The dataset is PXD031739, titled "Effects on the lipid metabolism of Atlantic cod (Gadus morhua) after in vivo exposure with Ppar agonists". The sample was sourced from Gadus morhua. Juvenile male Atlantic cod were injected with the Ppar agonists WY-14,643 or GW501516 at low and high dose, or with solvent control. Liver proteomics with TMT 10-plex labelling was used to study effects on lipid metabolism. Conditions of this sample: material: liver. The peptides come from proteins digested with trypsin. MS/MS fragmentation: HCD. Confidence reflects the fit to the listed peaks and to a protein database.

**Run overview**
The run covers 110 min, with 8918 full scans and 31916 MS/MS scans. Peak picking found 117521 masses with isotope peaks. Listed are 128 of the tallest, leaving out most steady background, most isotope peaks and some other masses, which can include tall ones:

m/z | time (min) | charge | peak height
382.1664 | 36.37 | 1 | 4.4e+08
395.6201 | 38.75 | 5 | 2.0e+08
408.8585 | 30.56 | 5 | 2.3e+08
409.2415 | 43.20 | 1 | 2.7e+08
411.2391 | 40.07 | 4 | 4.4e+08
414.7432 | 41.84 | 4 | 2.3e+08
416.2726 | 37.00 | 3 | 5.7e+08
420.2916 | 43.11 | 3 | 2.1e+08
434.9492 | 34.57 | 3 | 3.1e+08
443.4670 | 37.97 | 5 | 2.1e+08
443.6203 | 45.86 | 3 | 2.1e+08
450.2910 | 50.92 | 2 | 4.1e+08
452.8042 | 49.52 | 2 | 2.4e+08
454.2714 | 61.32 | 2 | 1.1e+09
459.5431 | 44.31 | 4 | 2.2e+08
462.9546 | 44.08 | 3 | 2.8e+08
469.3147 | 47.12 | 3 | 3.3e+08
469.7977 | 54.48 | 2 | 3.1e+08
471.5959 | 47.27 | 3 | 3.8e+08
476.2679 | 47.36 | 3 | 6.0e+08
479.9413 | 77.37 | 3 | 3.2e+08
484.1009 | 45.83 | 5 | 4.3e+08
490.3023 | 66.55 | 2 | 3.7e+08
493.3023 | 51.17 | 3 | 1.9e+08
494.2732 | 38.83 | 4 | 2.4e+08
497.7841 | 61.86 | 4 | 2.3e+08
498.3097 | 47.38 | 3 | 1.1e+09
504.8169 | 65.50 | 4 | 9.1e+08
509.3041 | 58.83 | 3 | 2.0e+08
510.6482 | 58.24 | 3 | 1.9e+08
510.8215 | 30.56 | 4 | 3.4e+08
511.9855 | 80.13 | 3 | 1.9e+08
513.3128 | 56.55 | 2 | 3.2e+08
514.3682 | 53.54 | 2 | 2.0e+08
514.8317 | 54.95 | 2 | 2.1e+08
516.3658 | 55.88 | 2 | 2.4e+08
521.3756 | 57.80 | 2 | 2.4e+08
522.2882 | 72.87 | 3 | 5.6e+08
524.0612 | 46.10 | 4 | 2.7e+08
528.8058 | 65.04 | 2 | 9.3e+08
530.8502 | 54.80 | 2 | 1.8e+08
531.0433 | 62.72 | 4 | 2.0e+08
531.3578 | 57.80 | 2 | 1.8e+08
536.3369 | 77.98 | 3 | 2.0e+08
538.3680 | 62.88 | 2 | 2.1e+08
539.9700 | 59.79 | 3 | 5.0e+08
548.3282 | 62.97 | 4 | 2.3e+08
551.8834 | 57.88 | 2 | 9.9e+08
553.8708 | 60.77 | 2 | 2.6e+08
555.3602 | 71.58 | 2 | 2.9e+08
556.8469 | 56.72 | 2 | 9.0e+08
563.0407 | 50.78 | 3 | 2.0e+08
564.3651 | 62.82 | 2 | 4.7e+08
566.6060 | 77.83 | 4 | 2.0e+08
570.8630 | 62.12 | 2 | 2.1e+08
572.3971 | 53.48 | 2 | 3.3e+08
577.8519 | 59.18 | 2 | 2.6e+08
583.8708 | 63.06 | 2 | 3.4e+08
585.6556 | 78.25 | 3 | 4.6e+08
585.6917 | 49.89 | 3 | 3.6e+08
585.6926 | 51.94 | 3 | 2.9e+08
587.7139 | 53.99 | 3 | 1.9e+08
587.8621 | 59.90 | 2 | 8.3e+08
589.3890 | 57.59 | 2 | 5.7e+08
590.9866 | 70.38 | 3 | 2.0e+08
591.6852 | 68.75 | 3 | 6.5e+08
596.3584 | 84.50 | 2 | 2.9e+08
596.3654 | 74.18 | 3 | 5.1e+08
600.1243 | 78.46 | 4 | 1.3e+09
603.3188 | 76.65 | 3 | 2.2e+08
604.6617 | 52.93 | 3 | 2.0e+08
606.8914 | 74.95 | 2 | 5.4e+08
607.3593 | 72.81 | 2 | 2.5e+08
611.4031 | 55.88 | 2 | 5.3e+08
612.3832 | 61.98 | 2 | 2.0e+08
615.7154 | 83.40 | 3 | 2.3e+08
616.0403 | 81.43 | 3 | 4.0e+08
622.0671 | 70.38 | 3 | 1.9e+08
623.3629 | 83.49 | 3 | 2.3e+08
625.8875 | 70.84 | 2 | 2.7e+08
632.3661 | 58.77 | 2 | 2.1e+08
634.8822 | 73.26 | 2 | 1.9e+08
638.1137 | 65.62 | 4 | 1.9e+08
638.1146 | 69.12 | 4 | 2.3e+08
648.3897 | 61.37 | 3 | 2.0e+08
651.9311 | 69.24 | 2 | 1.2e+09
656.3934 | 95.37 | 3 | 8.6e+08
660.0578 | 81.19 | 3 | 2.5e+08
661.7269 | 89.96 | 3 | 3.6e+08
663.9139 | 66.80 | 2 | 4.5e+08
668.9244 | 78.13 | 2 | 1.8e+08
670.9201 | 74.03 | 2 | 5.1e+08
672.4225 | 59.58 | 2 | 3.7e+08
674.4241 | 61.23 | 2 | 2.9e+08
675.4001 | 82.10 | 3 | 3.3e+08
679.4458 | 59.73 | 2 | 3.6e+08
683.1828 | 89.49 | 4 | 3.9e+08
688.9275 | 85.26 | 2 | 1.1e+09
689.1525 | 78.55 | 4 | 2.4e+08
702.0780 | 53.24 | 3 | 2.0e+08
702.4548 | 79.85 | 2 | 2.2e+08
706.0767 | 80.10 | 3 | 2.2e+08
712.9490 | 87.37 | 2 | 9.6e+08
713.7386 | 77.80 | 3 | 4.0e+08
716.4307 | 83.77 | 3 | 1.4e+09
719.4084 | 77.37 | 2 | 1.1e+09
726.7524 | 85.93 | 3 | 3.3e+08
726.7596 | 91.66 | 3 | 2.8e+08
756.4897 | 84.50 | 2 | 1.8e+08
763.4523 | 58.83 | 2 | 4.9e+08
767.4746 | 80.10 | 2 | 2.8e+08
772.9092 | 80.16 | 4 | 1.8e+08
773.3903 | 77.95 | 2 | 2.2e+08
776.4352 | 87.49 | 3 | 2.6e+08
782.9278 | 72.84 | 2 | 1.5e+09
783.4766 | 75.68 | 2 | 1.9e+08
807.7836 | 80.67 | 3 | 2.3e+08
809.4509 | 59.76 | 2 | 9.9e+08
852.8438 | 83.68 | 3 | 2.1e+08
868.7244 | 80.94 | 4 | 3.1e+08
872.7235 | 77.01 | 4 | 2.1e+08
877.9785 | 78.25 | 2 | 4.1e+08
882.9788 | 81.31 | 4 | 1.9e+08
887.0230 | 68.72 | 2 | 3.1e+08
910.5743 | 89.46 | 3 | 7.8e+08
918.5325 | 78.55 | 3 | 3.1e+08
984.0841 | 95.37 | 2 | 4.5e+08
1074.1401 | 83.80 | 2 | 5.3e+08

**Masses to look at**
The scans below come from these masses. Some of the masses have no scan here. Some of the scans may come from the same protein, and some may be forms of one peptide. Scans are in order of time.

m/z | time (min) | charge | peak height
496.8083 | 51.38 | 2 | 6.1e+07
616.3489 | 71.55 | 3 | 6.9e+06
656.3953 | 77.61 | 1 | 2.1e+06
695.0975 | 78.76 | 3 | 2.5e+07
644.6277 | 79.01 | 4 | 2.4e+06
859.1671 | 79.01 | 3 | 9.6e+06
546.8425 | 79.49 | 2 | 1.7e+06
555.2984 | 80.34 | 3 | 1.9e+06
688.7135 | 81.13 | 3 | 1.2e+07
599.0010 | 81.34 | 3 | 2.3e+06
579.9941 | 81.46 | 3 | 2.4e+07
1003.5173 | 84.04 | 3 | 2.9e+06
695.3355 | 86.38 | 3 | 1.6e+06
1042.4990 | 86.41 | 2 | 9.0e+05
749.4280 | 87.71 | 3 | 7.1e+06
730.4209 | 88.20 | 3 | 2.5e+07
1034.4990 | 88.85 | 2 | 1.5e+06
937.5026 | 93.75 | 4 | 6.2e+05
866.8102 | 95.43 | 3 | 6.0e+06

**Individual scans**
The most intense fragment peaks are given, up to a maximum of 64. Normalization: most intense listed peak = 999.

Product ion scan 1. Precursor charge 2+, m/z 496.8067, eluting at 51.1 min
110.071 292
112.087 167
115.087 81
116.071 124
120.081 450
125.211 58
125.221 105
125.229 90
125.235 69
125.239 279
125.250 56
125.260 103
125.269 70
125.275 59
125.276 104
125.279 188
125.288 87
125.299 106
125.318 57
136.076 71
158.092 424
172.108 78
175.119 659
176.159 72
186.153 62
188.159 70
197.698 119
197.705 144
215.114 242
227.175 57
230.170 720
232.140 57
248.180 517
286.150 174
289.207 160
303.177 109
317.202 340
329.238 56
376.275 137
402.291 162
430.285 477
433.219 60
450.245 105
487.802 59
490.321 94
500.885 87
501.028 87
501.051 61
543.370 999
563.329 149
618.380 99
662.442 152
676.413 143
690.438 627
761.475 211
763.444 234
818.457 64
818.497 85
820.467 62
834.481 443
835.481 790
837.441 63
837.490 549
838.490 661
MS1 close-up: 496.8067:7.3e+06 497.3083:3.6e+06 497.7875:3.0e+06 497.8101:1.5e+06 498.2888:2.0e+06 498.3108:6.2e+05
Peak annotations: immonium R-NH3 (112.09), immonium F (120.08), y(1)-NH3 (158.09), y(1) (175.12), y(2)-NH3 (215.11), internal IL (227.18), intact tag (230.17), y(2) (232.14), y(3)-NH3 (286.15), a(1) (289.21), y(3) (303.18), b(1) (317.20), a(2) (402.29), b(2) (430.29), y(4)-NH3 (433.22), y(4) (450.25), p-H2O^2 (487.80), b(3) (543.37), y(5) (563.33), a(4) (662.44), y(6) (676.41), b(4) (690.44), b(5) (761.48), b(6) (818.50)
Proposed peptide: [TMT6plex]-SILFAGR
How sure: almost certain, 99%
Alternatives: none close
Source protein: Serpin B6 (A0A8C4Z8W5)

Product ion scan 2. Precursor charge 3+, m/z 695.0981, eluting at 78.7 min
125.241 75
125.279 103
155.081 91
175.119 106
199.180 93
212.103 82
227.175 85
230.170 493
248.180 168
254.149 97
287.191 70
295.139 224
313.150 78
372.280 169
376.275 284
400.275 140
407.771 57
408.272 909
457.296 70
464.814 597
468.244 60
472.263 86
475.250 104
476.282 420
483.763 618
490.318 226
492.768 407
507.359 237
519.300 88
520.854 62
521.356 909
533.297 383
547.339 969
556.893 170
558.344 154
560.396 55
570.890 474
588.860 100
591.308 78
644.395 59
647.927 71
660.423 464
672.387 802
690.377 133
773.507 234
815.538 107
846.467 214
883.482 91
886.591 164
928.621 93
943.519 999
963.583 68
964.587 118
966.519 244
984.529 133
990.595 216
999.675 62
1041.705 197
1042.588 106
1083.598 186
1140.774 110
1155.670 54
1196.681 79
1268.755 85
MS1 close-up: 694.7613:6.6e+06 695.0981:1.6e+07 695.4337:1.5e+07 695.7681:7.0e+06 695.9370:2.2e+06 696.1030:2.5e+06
Peak annotations: y(1) (175.12), intact tag (230.17), internal VPG (254.15), b(3)^2 (408.27), b(4)^2 (464.81), internal PGVVD (468.24), y(9)^2 (472.26), y(4) (476.28), b(5)^2 (521.36), b(6)^2 (570.89), y(5) (591.31), b(8)^2 (647.93), y(6) (690.38), b(3) (815.54), y(8) (846.47), b(4) (928.62), y(9) (943.52), b(5) (1041.71), y(10) (1042.59), b(6) (1140.77), y(11) (1155.67), y(12) (1268.76)
Proposed peptide: [TMT6plex]-IK[TMT6plex]DLLVPGVVDSLTR
How sure: almost certain, 99%
Alternatives: none close
Source protein: Serpin B6 (A0A8C4Z8W5)

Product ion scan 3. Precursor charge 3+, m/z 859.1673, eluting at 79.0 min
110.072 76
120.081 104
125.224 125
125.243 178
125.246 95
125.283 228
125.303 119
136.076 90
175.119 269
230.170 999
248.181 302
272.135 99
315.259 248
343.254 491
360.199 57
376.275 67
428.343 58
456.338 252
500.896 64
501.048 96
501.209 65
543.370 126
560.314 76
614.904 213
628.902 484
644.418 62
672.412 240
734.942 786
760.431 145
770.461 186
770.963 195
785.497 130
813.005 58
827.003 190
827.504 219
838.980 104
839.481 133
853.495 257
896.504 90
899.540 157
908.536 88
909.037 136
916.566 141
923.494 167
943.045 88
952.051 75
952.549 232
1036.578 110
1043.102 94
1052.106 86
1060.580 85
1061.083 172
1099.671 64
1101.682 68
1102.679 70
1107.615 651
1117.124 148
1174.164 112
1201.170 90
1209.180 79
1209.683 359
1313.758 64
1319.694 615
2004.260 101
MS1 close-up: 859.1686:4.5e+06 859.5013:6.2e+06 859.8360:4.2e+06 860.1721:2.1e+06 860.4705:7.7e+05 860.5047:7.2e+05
Peak annotations: immonium Y (136.08), y(1) (175.12), intact tag (230.17), y(2)-NH3 (272.14), a(1) (315.26), b(1) (343.25), y(3) (360.20), a(2) (428.34), b(2) (456.34), b(3) (543.37), y(5) (560.31), b(7)^2 (628.90), a(4) (644.42), b(4) (672.41), b(9)^2 (734.94), y(7) (760.43), b(10)^2 (770.46), b(10)^2 13C (770.96), b(5) (785.50), b(11)^2 (827.00), b(11)^2 13C (827.50), y(13)^2 (838.98), y(13)^2 13C (839.48), p-NH3^3 (853.50), b(6) (899.54), b(12)^2 (908.54), b(12)^2 13C (909.04), y(8) (923.49), b(13)-H2O^2 (943.05), b(13)^2 (952.05), y(15)^2 (952.55), y(9) (1036.58), b(15)-H2O^2 (1043.10), b(15)^2 (1052.11), y(17)^2 (1060.58), y(17)^2 13C (1061.08), y(10) (1107.62), y(18)^2 (1117.12), y(12) (1319.69)
Proposed peptide: [TMT6plex]-LLSELNK[TMT6plex]PDALYSLSLANR
How sure: almost certain, 99%
Alternatives: none close
Source protein: Serpin B6 (A0A8C4Z8W5)

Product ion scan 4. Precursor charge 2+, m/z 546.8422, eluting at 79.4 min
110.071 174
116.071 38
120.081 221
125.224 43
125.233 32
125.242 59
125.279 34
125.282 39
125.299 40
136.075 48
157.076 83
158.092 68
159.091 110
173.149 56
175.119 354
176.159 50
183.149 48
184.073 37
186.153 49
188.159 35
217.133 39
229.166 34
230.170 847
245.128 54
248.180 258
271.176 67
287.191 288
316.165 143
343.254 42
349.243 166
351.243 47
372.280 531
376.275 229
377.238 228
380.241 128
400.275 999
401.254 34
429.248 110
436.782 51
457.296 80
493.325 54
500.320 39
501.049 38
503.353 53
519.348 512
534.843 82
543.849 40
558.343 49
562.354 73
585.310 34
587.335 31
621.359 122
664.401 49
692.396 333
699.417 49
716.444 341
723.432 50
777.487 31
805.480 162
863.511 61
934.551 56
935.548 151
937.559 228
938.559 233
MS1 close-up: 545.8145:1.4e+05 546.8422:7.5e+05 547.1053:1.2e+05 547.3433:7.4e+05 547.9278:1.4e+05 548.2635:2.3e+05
Peak annotations: immonium F (120.08), y(1)-NH3 (158.09), y(1) (175.12), intact tag (230.17), y(2)-NH3 (271.18), internal PFA (316.17), a(1) (349.24), b(1) (377.24), internal PFAL (429.25), b(3) (621.36), a(4) (664.40), b(4) (692.40), y(6)-NH3 (699.42), y(6) (716.44), a(5) (777.49), b(5) (805.48)
Proposed peptide: [TMT6plex]-FPFALIR
How sure: highly likely, 95%
Alternatives: none close
Source protein: Serpin B6 (A0A8C4Z8W5)

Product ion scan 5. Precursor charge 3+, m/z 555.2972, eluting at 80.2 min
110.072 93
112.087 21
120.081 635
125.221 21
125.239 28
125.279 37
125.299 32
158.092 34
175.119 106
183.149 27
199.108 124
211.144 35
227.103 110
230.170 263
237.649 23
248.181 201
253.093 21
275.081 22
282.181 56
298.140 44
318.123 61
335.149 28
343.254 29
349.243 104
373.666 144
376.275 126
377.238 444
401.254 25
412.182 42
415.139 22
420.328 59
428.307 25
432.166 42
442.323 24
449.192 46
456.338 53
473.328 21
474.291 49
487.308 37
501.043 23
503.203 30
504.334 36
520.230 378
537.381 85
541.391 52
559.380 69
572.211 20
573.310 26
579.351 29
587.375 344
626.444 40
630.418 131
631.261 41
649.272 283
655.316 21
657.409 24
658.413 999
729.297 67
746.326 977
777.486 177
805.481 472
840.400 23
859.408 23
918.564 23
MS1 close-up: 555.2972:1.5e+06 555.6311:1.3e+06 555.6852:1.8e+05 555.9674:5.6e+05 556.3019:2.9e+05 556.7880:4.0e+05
Peak annotations: immonium R-NH3 (112.09), immonium F (120.08), y(1)-NH3 (158.09), y(1) (175.12), internal PL-CO (183.15), internal PE-CO (199.11), internal PL (211.14), internal PE (227.10), intact tag (230.17), internal NC[Carbamidomethyl] (275.08), internal PLA (282.18), internal PEA (298.14), y(2)-NH3 (318.12), y(2) (335.15), a(1) (349.24), y(6)^2 (373.67), b(1) (377.24), internal PEAN (412.18), y(3)-NH3 (432.17), y(3) (449.19), b(2) (474.29), y(4)-NH3 (503.20), y(4) (520.23), a(3) (559.38), internal PEANC[Carbamidomethyl] (572.21), b(3) (587.38), a(4) (630.42), y(5)-H2O (631.26), y(5) (649.27), b(4) (658.41), y(6)-NH3 (729.30), y(6) (746.33), a(5) (777.49), b(5) (805.48), y(7) (859.41), b(6) (918.56)
Proposed peptide: [TMT6plex]-FPLAFIPEANC[Carbamidomethyl]R
How sure: almost certain, 99%
Alternatives: none close
Source protein: a variant or close relative of Serpin B6 (A0A8C4Z8W5)

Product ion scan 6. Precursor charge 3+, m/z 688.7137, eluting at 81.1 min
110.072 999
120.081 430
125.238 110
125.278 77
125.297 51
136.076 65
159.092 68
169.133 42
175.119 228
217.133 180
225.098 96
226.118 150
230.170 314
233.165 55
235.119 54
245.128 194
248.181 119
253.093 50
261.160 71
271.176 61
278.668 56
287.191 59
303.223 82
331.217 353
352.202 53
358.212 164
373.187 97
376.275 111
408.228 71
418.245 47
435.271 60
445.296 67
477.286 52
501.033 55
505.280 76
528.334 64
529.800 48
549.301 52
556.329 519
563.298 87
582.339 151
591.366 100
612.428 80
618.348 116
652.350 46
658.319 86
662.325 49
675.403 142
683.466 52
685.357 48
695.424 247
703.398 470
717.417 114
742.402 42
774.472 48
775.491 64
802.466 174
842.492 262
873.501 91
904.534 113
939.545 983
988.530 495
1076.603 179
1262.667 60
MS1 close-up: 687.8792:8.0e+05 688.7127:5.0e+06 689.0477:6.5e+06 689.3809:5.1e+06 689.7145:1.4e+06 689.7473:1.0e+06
Peak annotations: immonium H (110.07), immonium F (120.08), y(1) (175.12), internal PF-CO (217.13), internal DH-CO (225.10), internal PQ (226.12), intact tag (230.17), internal FL-CO (233.17), internal HP (235.12), internal PF (245.13), internal DH (253.09), internal FL (261.16), y(2)-NH3 (271.18), a(1) (303.22), b(1) (331.22), internal PFL (358.21), internal PQF (373.19), internal FLF (408.23), y(3)-NH3 (418.25), y(3) (435.27), internal PFLF (505.28), a(3) (528.33), b(3) (556.33), b(8)^2 (563.30), y(4) (582.34), internal PFLFF (652.35), internal PQFVAD (658.32), a(4) (675.40), b(10)^2 (685.36), y(5) (695.42), b(4) (703.40), a(5) (774.47), b(5) (802.47), y(6) (842.49), b(6) (873.50), y(7) (939.55), b(7) (988.53), y(8) (1076.60), y(10) (1262.67)
Proposed peptide: [TMT6plex]-TPQFVADHPFLFFIR
How sure: almost certain, 99%
Alternatives: none close
Source protein: a variant or close relative of Serpin B6 (A0A8C4Z8W5)

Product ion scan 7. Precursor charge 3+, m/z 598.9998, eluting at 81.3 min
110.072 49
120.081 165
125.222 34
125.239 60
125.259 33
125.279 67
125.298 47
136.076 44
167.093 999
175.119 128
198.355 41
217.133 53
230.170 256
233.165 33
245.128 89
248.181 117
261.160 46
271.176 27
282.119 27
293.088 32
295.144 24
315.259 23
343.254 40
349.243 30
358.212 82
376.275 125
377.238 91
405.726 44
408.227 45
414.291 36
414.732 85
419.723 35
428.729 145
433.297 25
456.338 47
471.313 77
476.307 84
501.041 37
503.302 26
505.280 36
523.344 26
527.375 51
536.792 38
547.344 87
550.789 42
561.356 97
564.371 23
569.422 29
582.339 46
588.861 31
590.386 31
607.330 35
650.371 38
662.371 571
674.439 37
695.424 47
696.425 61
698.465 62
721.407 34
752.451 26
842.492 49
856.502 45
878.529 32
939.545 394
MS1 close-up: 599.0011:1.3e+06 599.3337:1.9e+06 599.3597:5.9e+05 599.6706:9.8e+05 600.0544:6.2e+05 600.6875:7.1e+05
Against scan 6, the neutral mass is about 269.14 Da lighter. Shared peaks include that scan's y(1), y(4), y(5), y(6) and y(7). Moved by the same mass, divided by the ion's charge: that scan's b(8)^2 to 428.73 (b(5)^2 here), b(10)^2 to 550.79 (b(7)^2 here).
Peak annotations: immonium H (110.07), immonium F (120.08), y(1) (175.12), intact tag (230.17), y(2)-NH3 (271.18), a(1) (349.24), internal PFL (358.21), b(1) (377.24), internal FLF (408.23), b(5)-H2O^2 (419.72), b(5)^2 (428.73), b(2) (476.31), internal PFLF (505.28), b(3) (547.34), b(7)^2 (550.79), y(4) (582.34), b(8)^2 (607.33), b(4) (662.37), y(5) (695.42), y(6) (842.49), y(7) (939.55)
Proposed peptide: [TMT6plex]-FVADH[Carbamidomethyl]PFLFFIR
How sure: highly likely, 90%
Alternatives: none close
Source protein: Serpin B6 (A0A8C4Z8W5)

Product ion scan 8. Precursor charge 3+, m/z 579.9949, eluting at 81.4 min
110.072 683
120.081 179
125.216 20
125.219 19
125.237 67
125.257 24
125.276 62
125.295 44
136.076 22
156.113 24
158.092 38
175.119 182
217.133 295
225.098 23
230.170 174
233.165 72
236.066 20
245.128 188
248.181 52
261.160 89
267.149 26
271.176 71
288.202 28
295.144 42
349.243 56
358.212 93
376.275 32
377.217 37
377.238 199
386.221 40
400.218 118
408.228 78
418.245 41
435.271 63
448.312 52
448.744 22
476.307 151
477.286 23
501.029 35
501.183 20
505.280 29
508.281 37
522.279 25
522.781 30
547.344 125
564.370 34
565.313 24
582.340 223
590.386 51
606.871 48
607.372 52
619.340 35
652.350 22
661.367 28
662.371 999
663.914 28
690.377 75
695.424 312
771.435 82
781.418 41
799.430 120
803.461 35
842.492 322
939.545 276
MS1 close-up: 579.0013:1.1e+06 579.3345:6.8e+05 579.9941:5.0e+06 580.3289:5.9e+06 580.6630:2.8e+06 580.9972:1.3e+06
Against scan 7, this peptide measures about 57.01 Da lighter. Recurring here: that scan's b(2), b(3), b(4), y(1), y(4), y(5), y(6) and y(7). Shifted by that mass, divided by the ion's charge: scan 7's b(5)^2 to 400.22, b(7)^2 to 522.28.
Peak annotations: immonium H (110.07), immonium F (120.08), y(1)-NH3 (158.09), y(1) (175.12), internal PF-CO (217.13), intact tag (230.17), internal FL-CO (233.17), internal PF (245.13), internal FL (261.16), internal FF-CO (267.15), y(2)-NH3 (271.18), y(2) (288.20), internal FF (295.14), a(1) (349.24), internal PFL (358.21), b(1) (377.24), b(5)^2 (400.22), internal FLF (408.23), y(3)-NH3 (418.25), y(3) (435.27), a(2) (448.31), b(6)^2 (448.74), b(2) (476.31), internal PFLF (505.28), b(7)^2 (522.28), b(7)^2 13C (522.78), b(3) (547.34), y(4)-NH3 (565.31), y(4) (582.34), b(9)^2 (652.35), b(4) (662.37), y(5) (695.42), a(5) (771.44), b(5)-H2O (781.42), b(5) (799.43), y(6) (842.49), y(7) (939.55)
Proposed peptide: [TMT6plex]-FVADHPFLFFIR
How sure: almost certain, 99%
Alternatives: none close
Source protein: Serpin B6 (A0A8C4Z8W5)

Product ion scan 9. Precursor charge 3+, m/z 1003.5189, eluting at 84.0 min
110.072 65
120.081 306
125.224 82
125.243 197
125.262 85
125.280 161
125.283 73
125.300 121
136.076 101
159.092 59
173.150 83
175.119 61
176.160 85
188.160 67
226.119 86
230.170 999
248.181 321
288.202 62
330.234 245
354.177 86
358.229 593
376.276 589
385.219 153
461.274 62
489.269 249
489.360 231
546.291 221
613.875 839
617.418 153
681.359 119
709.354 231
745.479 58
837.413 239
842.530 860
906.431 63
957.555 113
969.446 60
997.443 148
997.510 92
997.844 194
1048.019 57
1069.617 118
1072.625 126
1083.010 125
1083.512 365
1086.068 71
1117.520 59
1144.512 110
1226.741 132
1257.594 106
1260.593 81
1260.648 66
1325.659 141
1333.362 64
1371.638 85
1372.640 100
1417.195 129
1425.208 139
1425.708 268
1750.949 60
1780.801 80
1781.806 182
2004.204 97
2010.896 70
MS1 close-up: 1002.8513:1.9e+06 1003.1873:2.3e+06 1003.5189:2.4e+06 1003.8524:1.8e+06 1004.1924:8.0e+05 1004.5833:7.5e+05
Peak annotations: immonium F (120.08), immonium Y (136.08), internal PQ (226.12), intact tag (230.17), a(1) (330.23), internal PQQ (354.18), b(1) (358.23), y(1) (376.28), internal DLR (385.22), a(2) (461.27), b(2) (489.27), y(2) (489.36), b(3) (546.29), y(8)^2 (613.88), y(3) (617.42), a(4) (681.36), b(4) (709.35), y(4) (745.48), b(5) (837.41), y(5) (842.53), y(6) (957.56), a(6) (969.45), b(6) (997.44), b(15)^2 (1083.01), b(15)^2 13C (1083.51), b(7) (1144.51), y(8) (1226.74), b(8) (1257.59), b(9) (1371.64), b(9) 13C (1372.64), b(12) (1780.80), b(12) 13C (1781.81)
Proposed peptide: [TMT6plex]-QMGYQC[Carbamidomethyl]FLNFFDLRDPQQIK[TMT6plex] isolated at M+2
How sure: almost certain, 98%
Alternatives: none close
Source protein: Eukaryotic translation initiation factor 3 subunit I (EIF3I, A0A8C4Z0L6)

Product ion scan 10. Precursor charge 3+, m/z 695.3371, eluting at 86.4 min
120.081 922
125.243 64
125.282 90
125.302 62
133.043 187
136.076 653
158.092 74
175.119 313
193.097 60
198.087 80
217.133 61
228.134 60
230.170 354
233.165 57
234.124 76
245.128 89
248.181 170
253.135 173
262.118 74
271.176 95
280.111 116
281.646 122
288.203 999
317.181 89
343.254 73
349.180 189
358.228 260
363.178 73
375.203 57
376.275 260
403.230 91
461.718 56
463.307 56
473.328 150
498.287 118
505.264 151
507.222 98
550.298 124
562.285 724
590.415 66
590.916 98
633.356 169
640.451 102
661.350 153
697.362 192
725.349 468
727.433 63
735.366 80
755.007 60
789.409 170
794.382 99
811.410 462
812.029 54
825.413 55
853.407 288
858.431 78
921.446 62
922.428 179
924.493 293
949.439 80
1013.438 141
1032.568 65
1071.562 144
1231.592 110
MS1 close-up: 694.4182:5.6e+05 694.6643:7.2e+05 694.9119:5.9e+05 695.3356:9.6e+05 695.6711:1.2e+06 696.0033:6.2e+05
Peak annotations: immonium F (120.08), immonium C(cam) (133.04), immonium Y (136.08), y(1)-NH3 (158.09), y(1) (175.12), internal LN (228.13), intact tag (230.17), internal NF-CO (234.12), internal NF (262.12), y(2)-NH3 (271.18), y(2) (288.20), b(1) (358.23), internal FLN (375.20), y(3) (403.23), b(3)-CH4SO (498.29), b(2) (505.26), y(4) (550.30), b(3) (562.29), b(4)-CH4SO (661.35), y(5) (697.36), b(4) (725.35), b(5)-CH4SO (789.41), y(6)-NH3 (794.38), y(6) (811.41), a(5) (825.41), b(5) (853.41), y(7) (924.49), b(6)-CH4SO (949.44), b(6) (1013.44), y(8) (1071.56), y(9) (1231.59)
Proposed peptide: [TMT6plex]-QM[Oxidation]GYQC[Carbamidomethyl]FLNFFDLR
How sure: almost certain, 99%
Alternatives: none close
Source protein: Eukaryotic translation initiation factor 3 subunit I (EIF3I, A0A8C4Z0L6)

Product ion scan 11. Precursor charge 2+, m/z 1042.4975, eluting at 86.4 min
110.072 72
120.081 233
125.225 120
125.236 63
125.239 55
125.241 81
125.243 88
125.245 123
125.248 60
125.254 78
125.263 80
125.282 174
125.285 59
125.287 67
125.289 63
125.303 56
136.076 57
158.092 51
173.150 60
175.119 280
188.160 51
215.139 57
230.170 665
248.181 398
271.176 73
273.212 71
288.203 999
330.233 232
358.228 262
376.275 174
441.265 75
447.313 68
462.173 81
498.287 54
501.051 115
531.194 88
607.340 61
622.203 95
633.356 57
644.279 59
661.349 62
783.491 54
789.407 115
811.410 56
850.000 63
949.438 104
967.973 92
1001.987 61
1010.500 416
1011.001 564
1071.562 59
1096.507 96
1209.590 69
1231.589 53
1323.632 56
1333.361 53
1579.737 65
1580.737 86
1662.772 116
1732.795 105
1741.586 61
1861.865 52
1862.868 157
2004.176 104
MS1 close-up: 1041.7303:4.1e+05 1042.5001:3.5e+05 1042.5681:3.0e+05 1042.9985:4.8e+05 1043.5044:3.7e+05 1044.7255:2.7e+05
The same neutral mass as scan 10, in a different charge state and at about the same time. Shared peaks include scan 10's b(1), y(1), y(2), y(6), y(8) and y(9).
Peak annotations: immonium F (120.08), immonium Y (136.08), y(1)-NH3 (158.09), y(1) (175.12), intact tag (230.17), y(2)-NH3 (271.18), y(2) (288.20), a(1) (330.23), b(1) (358.23), b(2)-CH4SO (441.27), b(3)-CH4SO (498.29), b(4)-CH4SO (661.35), b(5)-CH4SO (789.41), y(6) (811.41), b(6)-CH4SO (949.44), p-CH4SO^2 (1010.50), p-CH4SO^2 13C (1011.00), y(8) (1071.56), b(7)-CH4SO (1096.51), b(8)-CH4SO (1209.59), y(9) (1231.59), b(9)-CH4SO (1323.63), y(12) (1579.74), y(12) 13C (1580.74), y(13)-CH4SO (1662.77), b(12)-CH4SO (1732.80)
Proposed peptide: [TMT6plex]-QM[Oxidation]GYQC[Carbamidomethyl]FLNFFDLR
How sure: almost certain, 99%
Alternatives: none close
Source protein: Eukaryotic translation initiation factor 3 subunit I (EIF3I, A0A8C4Z0L6)

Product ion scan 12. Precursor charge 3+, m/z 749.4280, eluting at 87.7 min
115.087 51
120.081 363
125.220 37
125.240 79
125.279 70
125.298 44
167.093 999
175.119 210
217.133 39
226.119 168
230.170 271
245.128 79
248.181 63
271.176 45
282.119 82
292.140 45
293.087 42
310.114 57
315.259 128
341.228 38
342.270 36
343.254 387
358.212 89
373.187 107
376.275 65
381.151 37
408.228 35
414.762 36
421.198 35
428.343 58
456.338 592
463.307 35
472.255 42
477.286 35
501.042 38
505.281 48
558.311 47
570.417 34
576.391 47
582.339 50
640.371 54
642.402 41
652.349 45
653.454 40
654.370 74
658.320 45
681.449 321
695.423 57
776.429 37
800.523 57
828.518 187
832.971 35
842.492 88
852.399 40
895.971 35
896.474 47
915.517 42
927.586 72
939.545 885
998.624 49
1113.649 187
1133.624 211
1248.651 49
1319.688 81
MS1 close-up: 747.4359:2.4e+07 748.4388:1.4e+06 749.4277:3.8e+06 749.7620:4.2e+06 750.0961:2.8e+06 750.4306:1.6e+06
Against scan 7, the neutral mass is about 451.28 Da heavier. The peaks in common include scan 7's y(1), y(4), y(5), y(6) and y(7). Shifted by that mass, divided by the ion's charge: scan 7's b(1) to 828.52 (b(5) here), b(2) to 927.59 (b(6) here), b(3) to 998.62 (b(7) here), b(4) to 1113.65 (b(8) here), b(5)^2 to 654.37 (b(9)^2 here).
Peak annotations: immonium F (120.08), y(1) (175.12), internal PF-CO (217.13), internal PQ (226.12), intact tag (230.17), internal PF (245.13), y(2)-NH3 (271.18), internal DH[Carbamidomethyl]-CO (282.12), internal H[Carbamidomethyl]P (292.14), internal DH[Carbamidomethyl] (310.11), a(1) (315.26), b(1) (343.25), internal PFL (358.21), internal PQF (373.19), internal ADH[Carbamidomethyl] (381.15), internal FLF (408.23), a(2) (428.34), b(2) (456.34), internal PQFV (472.26), internal PFLF (505.28), y(4) (582.34), internal PFLFF (652.35), a(4) (653.45), b(9)^2 (654.37), internal PQFVAD (658.32), b(4) (681.45), y(5) (695.42), b(11)^2 (776.43), a(5) (800.52), b(5) (828.52), b(12)^2 (832.97), y(6) (842.49), y(14)^2 (895.97), y(14)^2 13C (896.47), b(6) (927.59), y(7) (939.55), b(7) (998.62), b(8) (1113.65), y(8) (1133.62), y(9) (1248.65), y(10) (1319.69)
Proposed peptide: [TMT6plex]-IIPQFVADH[Carbamidomethyl]PFLFFIR
How sure: highly likely, 90%
Alternatives: none close
Source protein: a variant or close relative of Serpin B6 (A0A8C4Z8W5)

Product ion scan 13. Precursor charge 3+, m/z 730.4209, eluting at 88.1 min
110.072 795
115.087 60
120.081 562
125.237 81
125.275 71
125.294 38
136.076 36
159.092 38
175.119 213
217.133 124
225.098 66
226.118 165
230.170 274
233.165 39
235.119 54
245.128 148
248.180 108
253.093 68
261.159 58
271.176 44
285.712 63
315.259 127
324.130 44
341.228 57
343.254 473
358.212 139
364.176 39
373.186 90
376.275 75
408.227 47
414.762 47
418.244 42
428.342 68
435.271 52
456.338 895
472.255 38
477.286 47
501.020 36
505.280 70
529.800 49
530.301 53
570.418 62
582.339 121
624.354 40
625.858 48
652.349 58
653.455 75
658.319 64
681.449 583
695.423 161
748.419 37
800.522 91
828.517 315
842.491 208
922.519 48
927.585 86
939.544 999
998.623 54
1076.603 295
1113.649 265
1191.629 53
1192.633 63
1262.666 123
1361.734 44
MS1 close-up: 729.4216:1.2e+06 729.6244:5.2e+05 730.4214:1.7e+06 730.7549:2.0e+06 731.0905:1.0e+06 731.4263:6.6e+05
Against scan 12, the neutral mass is about 57.02 Da lighter. Recurring here: scan 12's b(6), b(7), b(8), y(1), y(4), y(5), y(6) and y(7). Shifted by that mass, divided by the ion's charge: that scan's b(9)^2 to 625.86, y(8) to 1076.60, y(9) to 1191.63, y(10) to 1262.67.
Peak annotations: immonium H (110.07), immonium F (120.08), y(1) (175.12), internal PF-CO (217.13), internal DH-CO (225.10), internal PQ (226.12), intact tag (230.17), internal FL-CO (233.17), internal HP (235.12), internal PF (245.13), internal DH (253.09), internal FL (261.16), y(2)-NH3 (271.18), a(1) (315.26), internal ADH (324.13), b(1) (343.25), internal PFL (358.21), internal PQF (373.19), internal FLF (408.23), y(3)-NH3 (418.24), a(2) (428.34), y(3) (435.27), b(2) (456.34), internal PQFV (472.26), internal PFLF (505.28), y(4) (582.34), b(9)^2 (625.86), internal PFLFF (652.35), a(4) (653.46), internal PQFVAD (658.32), b(4) (681.45), y(5) (695.42), a(5) (800.52), b(5) (828.52), y(6) (842.49), y(7)-NH3 (922.52), b(6) (927.59), y(7) (939.54), b(7) (998.62), y(8) (1076.60), b(8) (1113.65), y(9) (1191.63), y(9) 13C (1192.63), y(10) (1262.67), y(11) (1361.73)
Proposed peptide: [TMT6plex]-IIPQFVADHPFLFFIR
How sure: almost certain, 99%
Alternatives: none close
Source protein: a variant or close relative of Serpin B6 (A0A8C4Z8W5)

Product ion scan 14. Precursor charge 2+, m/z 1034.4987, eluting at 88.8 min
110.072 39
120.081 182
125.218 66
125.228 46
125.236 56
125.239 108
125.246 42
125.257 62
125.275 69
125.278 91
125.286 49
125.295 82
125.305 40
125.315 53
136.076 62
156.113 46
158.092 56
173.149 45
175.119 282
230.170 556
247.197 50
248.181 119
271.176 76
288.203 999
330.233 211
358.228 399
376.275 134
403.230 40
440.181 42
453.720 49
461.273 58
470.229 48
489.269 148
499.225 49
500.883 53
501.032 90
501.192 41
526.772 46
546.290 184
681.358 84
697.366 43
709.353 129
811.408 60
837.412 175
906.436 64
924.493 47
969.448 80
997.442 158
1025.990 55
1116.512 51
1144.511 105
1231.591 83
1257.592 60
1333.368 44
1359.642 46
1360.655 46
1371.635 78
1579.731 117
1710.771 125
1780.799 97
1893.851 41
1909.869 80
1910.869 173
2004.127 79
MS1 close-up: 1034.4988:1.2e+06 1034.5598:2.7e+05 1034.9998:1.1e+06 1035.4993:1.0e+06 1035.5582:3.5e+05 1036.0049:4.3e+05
Relative to scan 11, this peptide measures about 16.00 Da lighter. The peaks in common include that scan's b(1), y(1), y(2), y(6), y(9) and y(12).
Peak annotations: immonium F (120.08), immonium Y (136.08), y(1)-NH3 (158.09), y(1) (175.12), intact tag (230.17), y(2)-NH3 (271.18), y(2) (288.20), a(1) (330.23), b(1) (358.23), y(3) (403.23), a(2) (461.27), b(2) (489.27), b(3) (546.29), a(4) (681.36), y(5) (697.37), b(4) (709.35), y(6) (811.41), b(5) (837.41), y(7) (924.49), a(6) (969.45), b(6) (997.44), p-NH3^2 (1025.99), a(7) (1116.51), b(7) (1144.51), y(9) (1231.59), b(8) (1257.59), y(10) (1359.64), y(10) 13C (1360.66), b(9) (1371.64), y(12) (1579.73), y(13) (1710.77), b(12) (1780.80)
Proposed peptide: [TMT6plex]-QMGYQC[Carbamidomethyl]FLNFFDLR
How sure: almost certain, 99%
Alternatives: none close
Source protein: Eukaryotic translation initiation factor 3 subunit I (EIF3I, A0A8C4Z0L6)

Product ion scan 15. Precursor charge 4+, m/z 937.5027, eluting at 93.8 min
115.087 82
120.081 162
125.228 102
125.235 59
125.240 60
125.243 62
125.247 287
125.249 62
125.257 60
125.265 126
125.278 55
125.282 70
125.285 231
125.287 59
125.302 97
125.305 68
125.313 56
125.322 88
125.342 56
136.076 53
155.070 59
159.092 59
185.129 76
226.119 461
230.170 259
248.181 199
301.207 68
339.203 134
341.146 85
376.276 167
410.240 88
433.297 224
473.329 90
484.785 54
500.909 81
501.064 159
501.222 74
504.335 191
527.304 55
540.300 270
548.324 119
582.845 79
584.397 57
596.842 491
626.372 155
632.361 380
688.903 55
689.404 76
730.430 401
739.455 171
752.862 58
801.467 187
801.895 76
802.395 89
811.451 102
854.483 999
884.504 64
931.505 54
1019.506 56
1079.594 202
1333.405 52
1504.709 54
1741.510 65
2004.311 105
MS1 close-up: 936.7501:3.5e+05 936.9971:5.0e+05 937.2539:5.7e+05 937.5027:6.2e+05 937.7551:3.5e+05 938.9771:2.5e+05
Peak annotations: none made
Proposed peptide: unknown

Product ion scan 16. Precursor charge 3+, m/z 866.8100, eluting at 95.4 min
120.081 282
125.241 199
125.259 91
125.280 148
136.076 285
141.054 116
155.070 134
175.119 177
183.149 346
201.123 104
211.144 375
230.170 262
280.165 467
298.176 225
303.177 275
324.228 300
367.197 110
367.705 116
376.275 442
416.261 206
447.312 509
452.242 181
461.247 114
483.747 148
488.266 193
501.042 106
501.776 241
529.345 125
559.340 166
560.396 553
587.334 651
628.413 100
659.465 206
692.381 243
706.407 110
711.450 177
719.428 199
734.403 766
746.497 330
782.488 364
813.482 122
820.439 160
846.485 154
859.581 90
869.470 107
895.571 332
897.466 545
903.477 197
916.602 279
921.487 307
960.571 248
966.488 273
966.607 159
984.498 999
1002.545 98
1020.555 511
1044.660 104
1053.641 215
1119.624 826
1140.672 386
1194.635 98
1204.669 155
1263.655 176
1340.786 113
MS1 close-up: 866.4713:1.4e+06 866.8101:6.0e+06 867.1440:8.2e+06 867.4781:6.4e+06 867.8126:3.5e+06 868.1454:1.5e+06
Peak annotations: immonium F (120.08), immonium Y (136.08), y(1) (175.12), intact tag (230.17), internal SPL-H2O (280.17), internal SPL (298.18), y(3) (303.18), y(4) (416.26), b(3) (488.27), y(5) (529.35), a(4) (559.34), b(4) (587.33), y(6) (628.41), a(5) (706.41), y(7)-CH4SO (711.45), b(5) (734.40), y(8)-CH4SO (782.49), y(8) (846.49), a(6) (869.47), y(9)-CH4SO (895.57), b(6) (897.47), b(7)-H2O (966.49), y(10)-CH4SO (966.61), b(7) (984.50), y(11)-CH4SO (1053.64), y(12)-CH4SO (1140.67), b(9) (1194.64), y(12) (1204.67), b(10)-H2O (1263.66), y(14)-CH4SO (1340.79)
Proposed peptide: [TMT6plex]-SGNVFYSPLSISSALAM[Oxidation]VLLGAR
How sure: almost certain, 99%
Alternatives: none close
Source protein: Serpin B6 (A0A8C4Z8W5)
Likely co-fragmented peptide: [TMT6plex]-AYLDQTVVPILLQGLSVLAK[TMT6plex], 3+, precursor 867.20. Ions: y(1) (376.28), y(2) (447.31), y(3) (560.40), y(4) (659.47), b(4) (692.38), y(5) (746.50), b(5) (820.44), y(6) (859.58), y(7) (916.60), b(6) (921.49), b(7) (1020.56), y(8) (1044.66), b(8) (1119.62)

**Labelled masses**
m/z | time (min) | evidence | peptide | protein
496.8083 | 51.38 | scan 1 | [TMT6plex]-SILFAGR | Serpin B6 (A0A8C4Z8W5)
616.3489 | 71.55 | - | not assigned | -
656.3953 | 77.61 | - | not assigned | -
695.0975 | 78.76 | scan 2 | [TMT6plex]-IK[TMT6plex]DLLVPGVVDSLTR | Serpin B6 (A0A8C4Z8W5)
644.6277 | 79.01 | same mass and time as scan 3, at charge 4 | [TMT6plex]-LLSELNK[TMT6plex]PDALYSLSLANR | Serpin B6 (A0A8C4Z8W5)
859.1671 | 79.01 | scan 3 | [TMT6plex]-LLSELNK[TMT6plex]PDALYSLSLANR | Serpin B6 (A0A8C4Z8W5)
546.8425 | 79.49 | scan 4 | [TMT6plex]-FPFALIR | Serpin B6 (A0A8C4Z8W5)
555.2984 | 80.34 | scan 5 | [TMT6plex]-FPLAFIPEANC[Carbamidomethyl]R | a variant or close relative of Serpin B6 (A0A8C4Z8W5)
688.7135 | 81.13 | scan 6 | [TMT6plex]-TPQFVADHPFLFFIR | a variant or close relative of Serpin B6 (A0A8C4Z8W5)
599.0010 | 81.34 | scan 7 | [TMT6plex]-FVADH[Carbamidomethyl]PFLFFIR | Serpin B6 (A0A8C4Z8W5)
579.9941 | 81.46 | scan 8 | [TMT6plex]-FVADHPFLFFIR | Serpin B6 (A0A8C4Z8W5)
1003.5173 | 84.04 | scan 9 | [TMT6plex]-QMGYQC[Carbamidomethyl]FLNFFDLRDPQQIK[TMT6plex] isolated at M+2 | EIF3I
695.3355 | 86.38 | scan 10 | [TMT6plex]-QM[Oxidation]GYQC[Carbamidomethyl]FLNFFDLR | EIF3I
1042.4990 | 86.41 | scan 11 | [TMT6plex]-QM[Oxidation]GYQC[Carbamidomethyl]FLNFFDLR | EIF3I
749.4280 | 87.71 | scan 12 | [TMT6plex]-IIPQFVADH[Carbamidomethyl]PFLFFIR | a variant or close relative of Serpin B6 (A0A8C4Z8W5)
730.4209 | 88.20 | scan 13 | [TMT6plex]-IIPQFVADHPFLFFIR | a variant or close relative of Serpin B6 (A0A8C4Z8W5)
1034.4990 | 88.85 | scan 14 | [TMT6plex]-QMGYQC[Carbamidomethyl]FLNFFDLR | EIF3I
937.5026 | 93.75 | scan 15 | not assigned | -
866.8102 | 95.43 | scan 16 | [TMT6plex]-SGNVFYSPLSISSALAM[Oxidation]VLLGAR | Serpin B6 (A0A8C4Z8W5)

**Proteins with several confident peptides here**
- Scans 1, 2, 3, 4, 5, 6, 7, 8, 12, 13 and 16: 9 peptides of Serpin B6 (A0A8C4Z8W5) or of its close relatives.
- Scans 9, 10, 11 and 14: 2 peptides of Eukaryotic translation initiation factor 3 subunit I (EIF3I, A0A8C4Z0L6). These scans cover residues 115-134 of its 349 residues.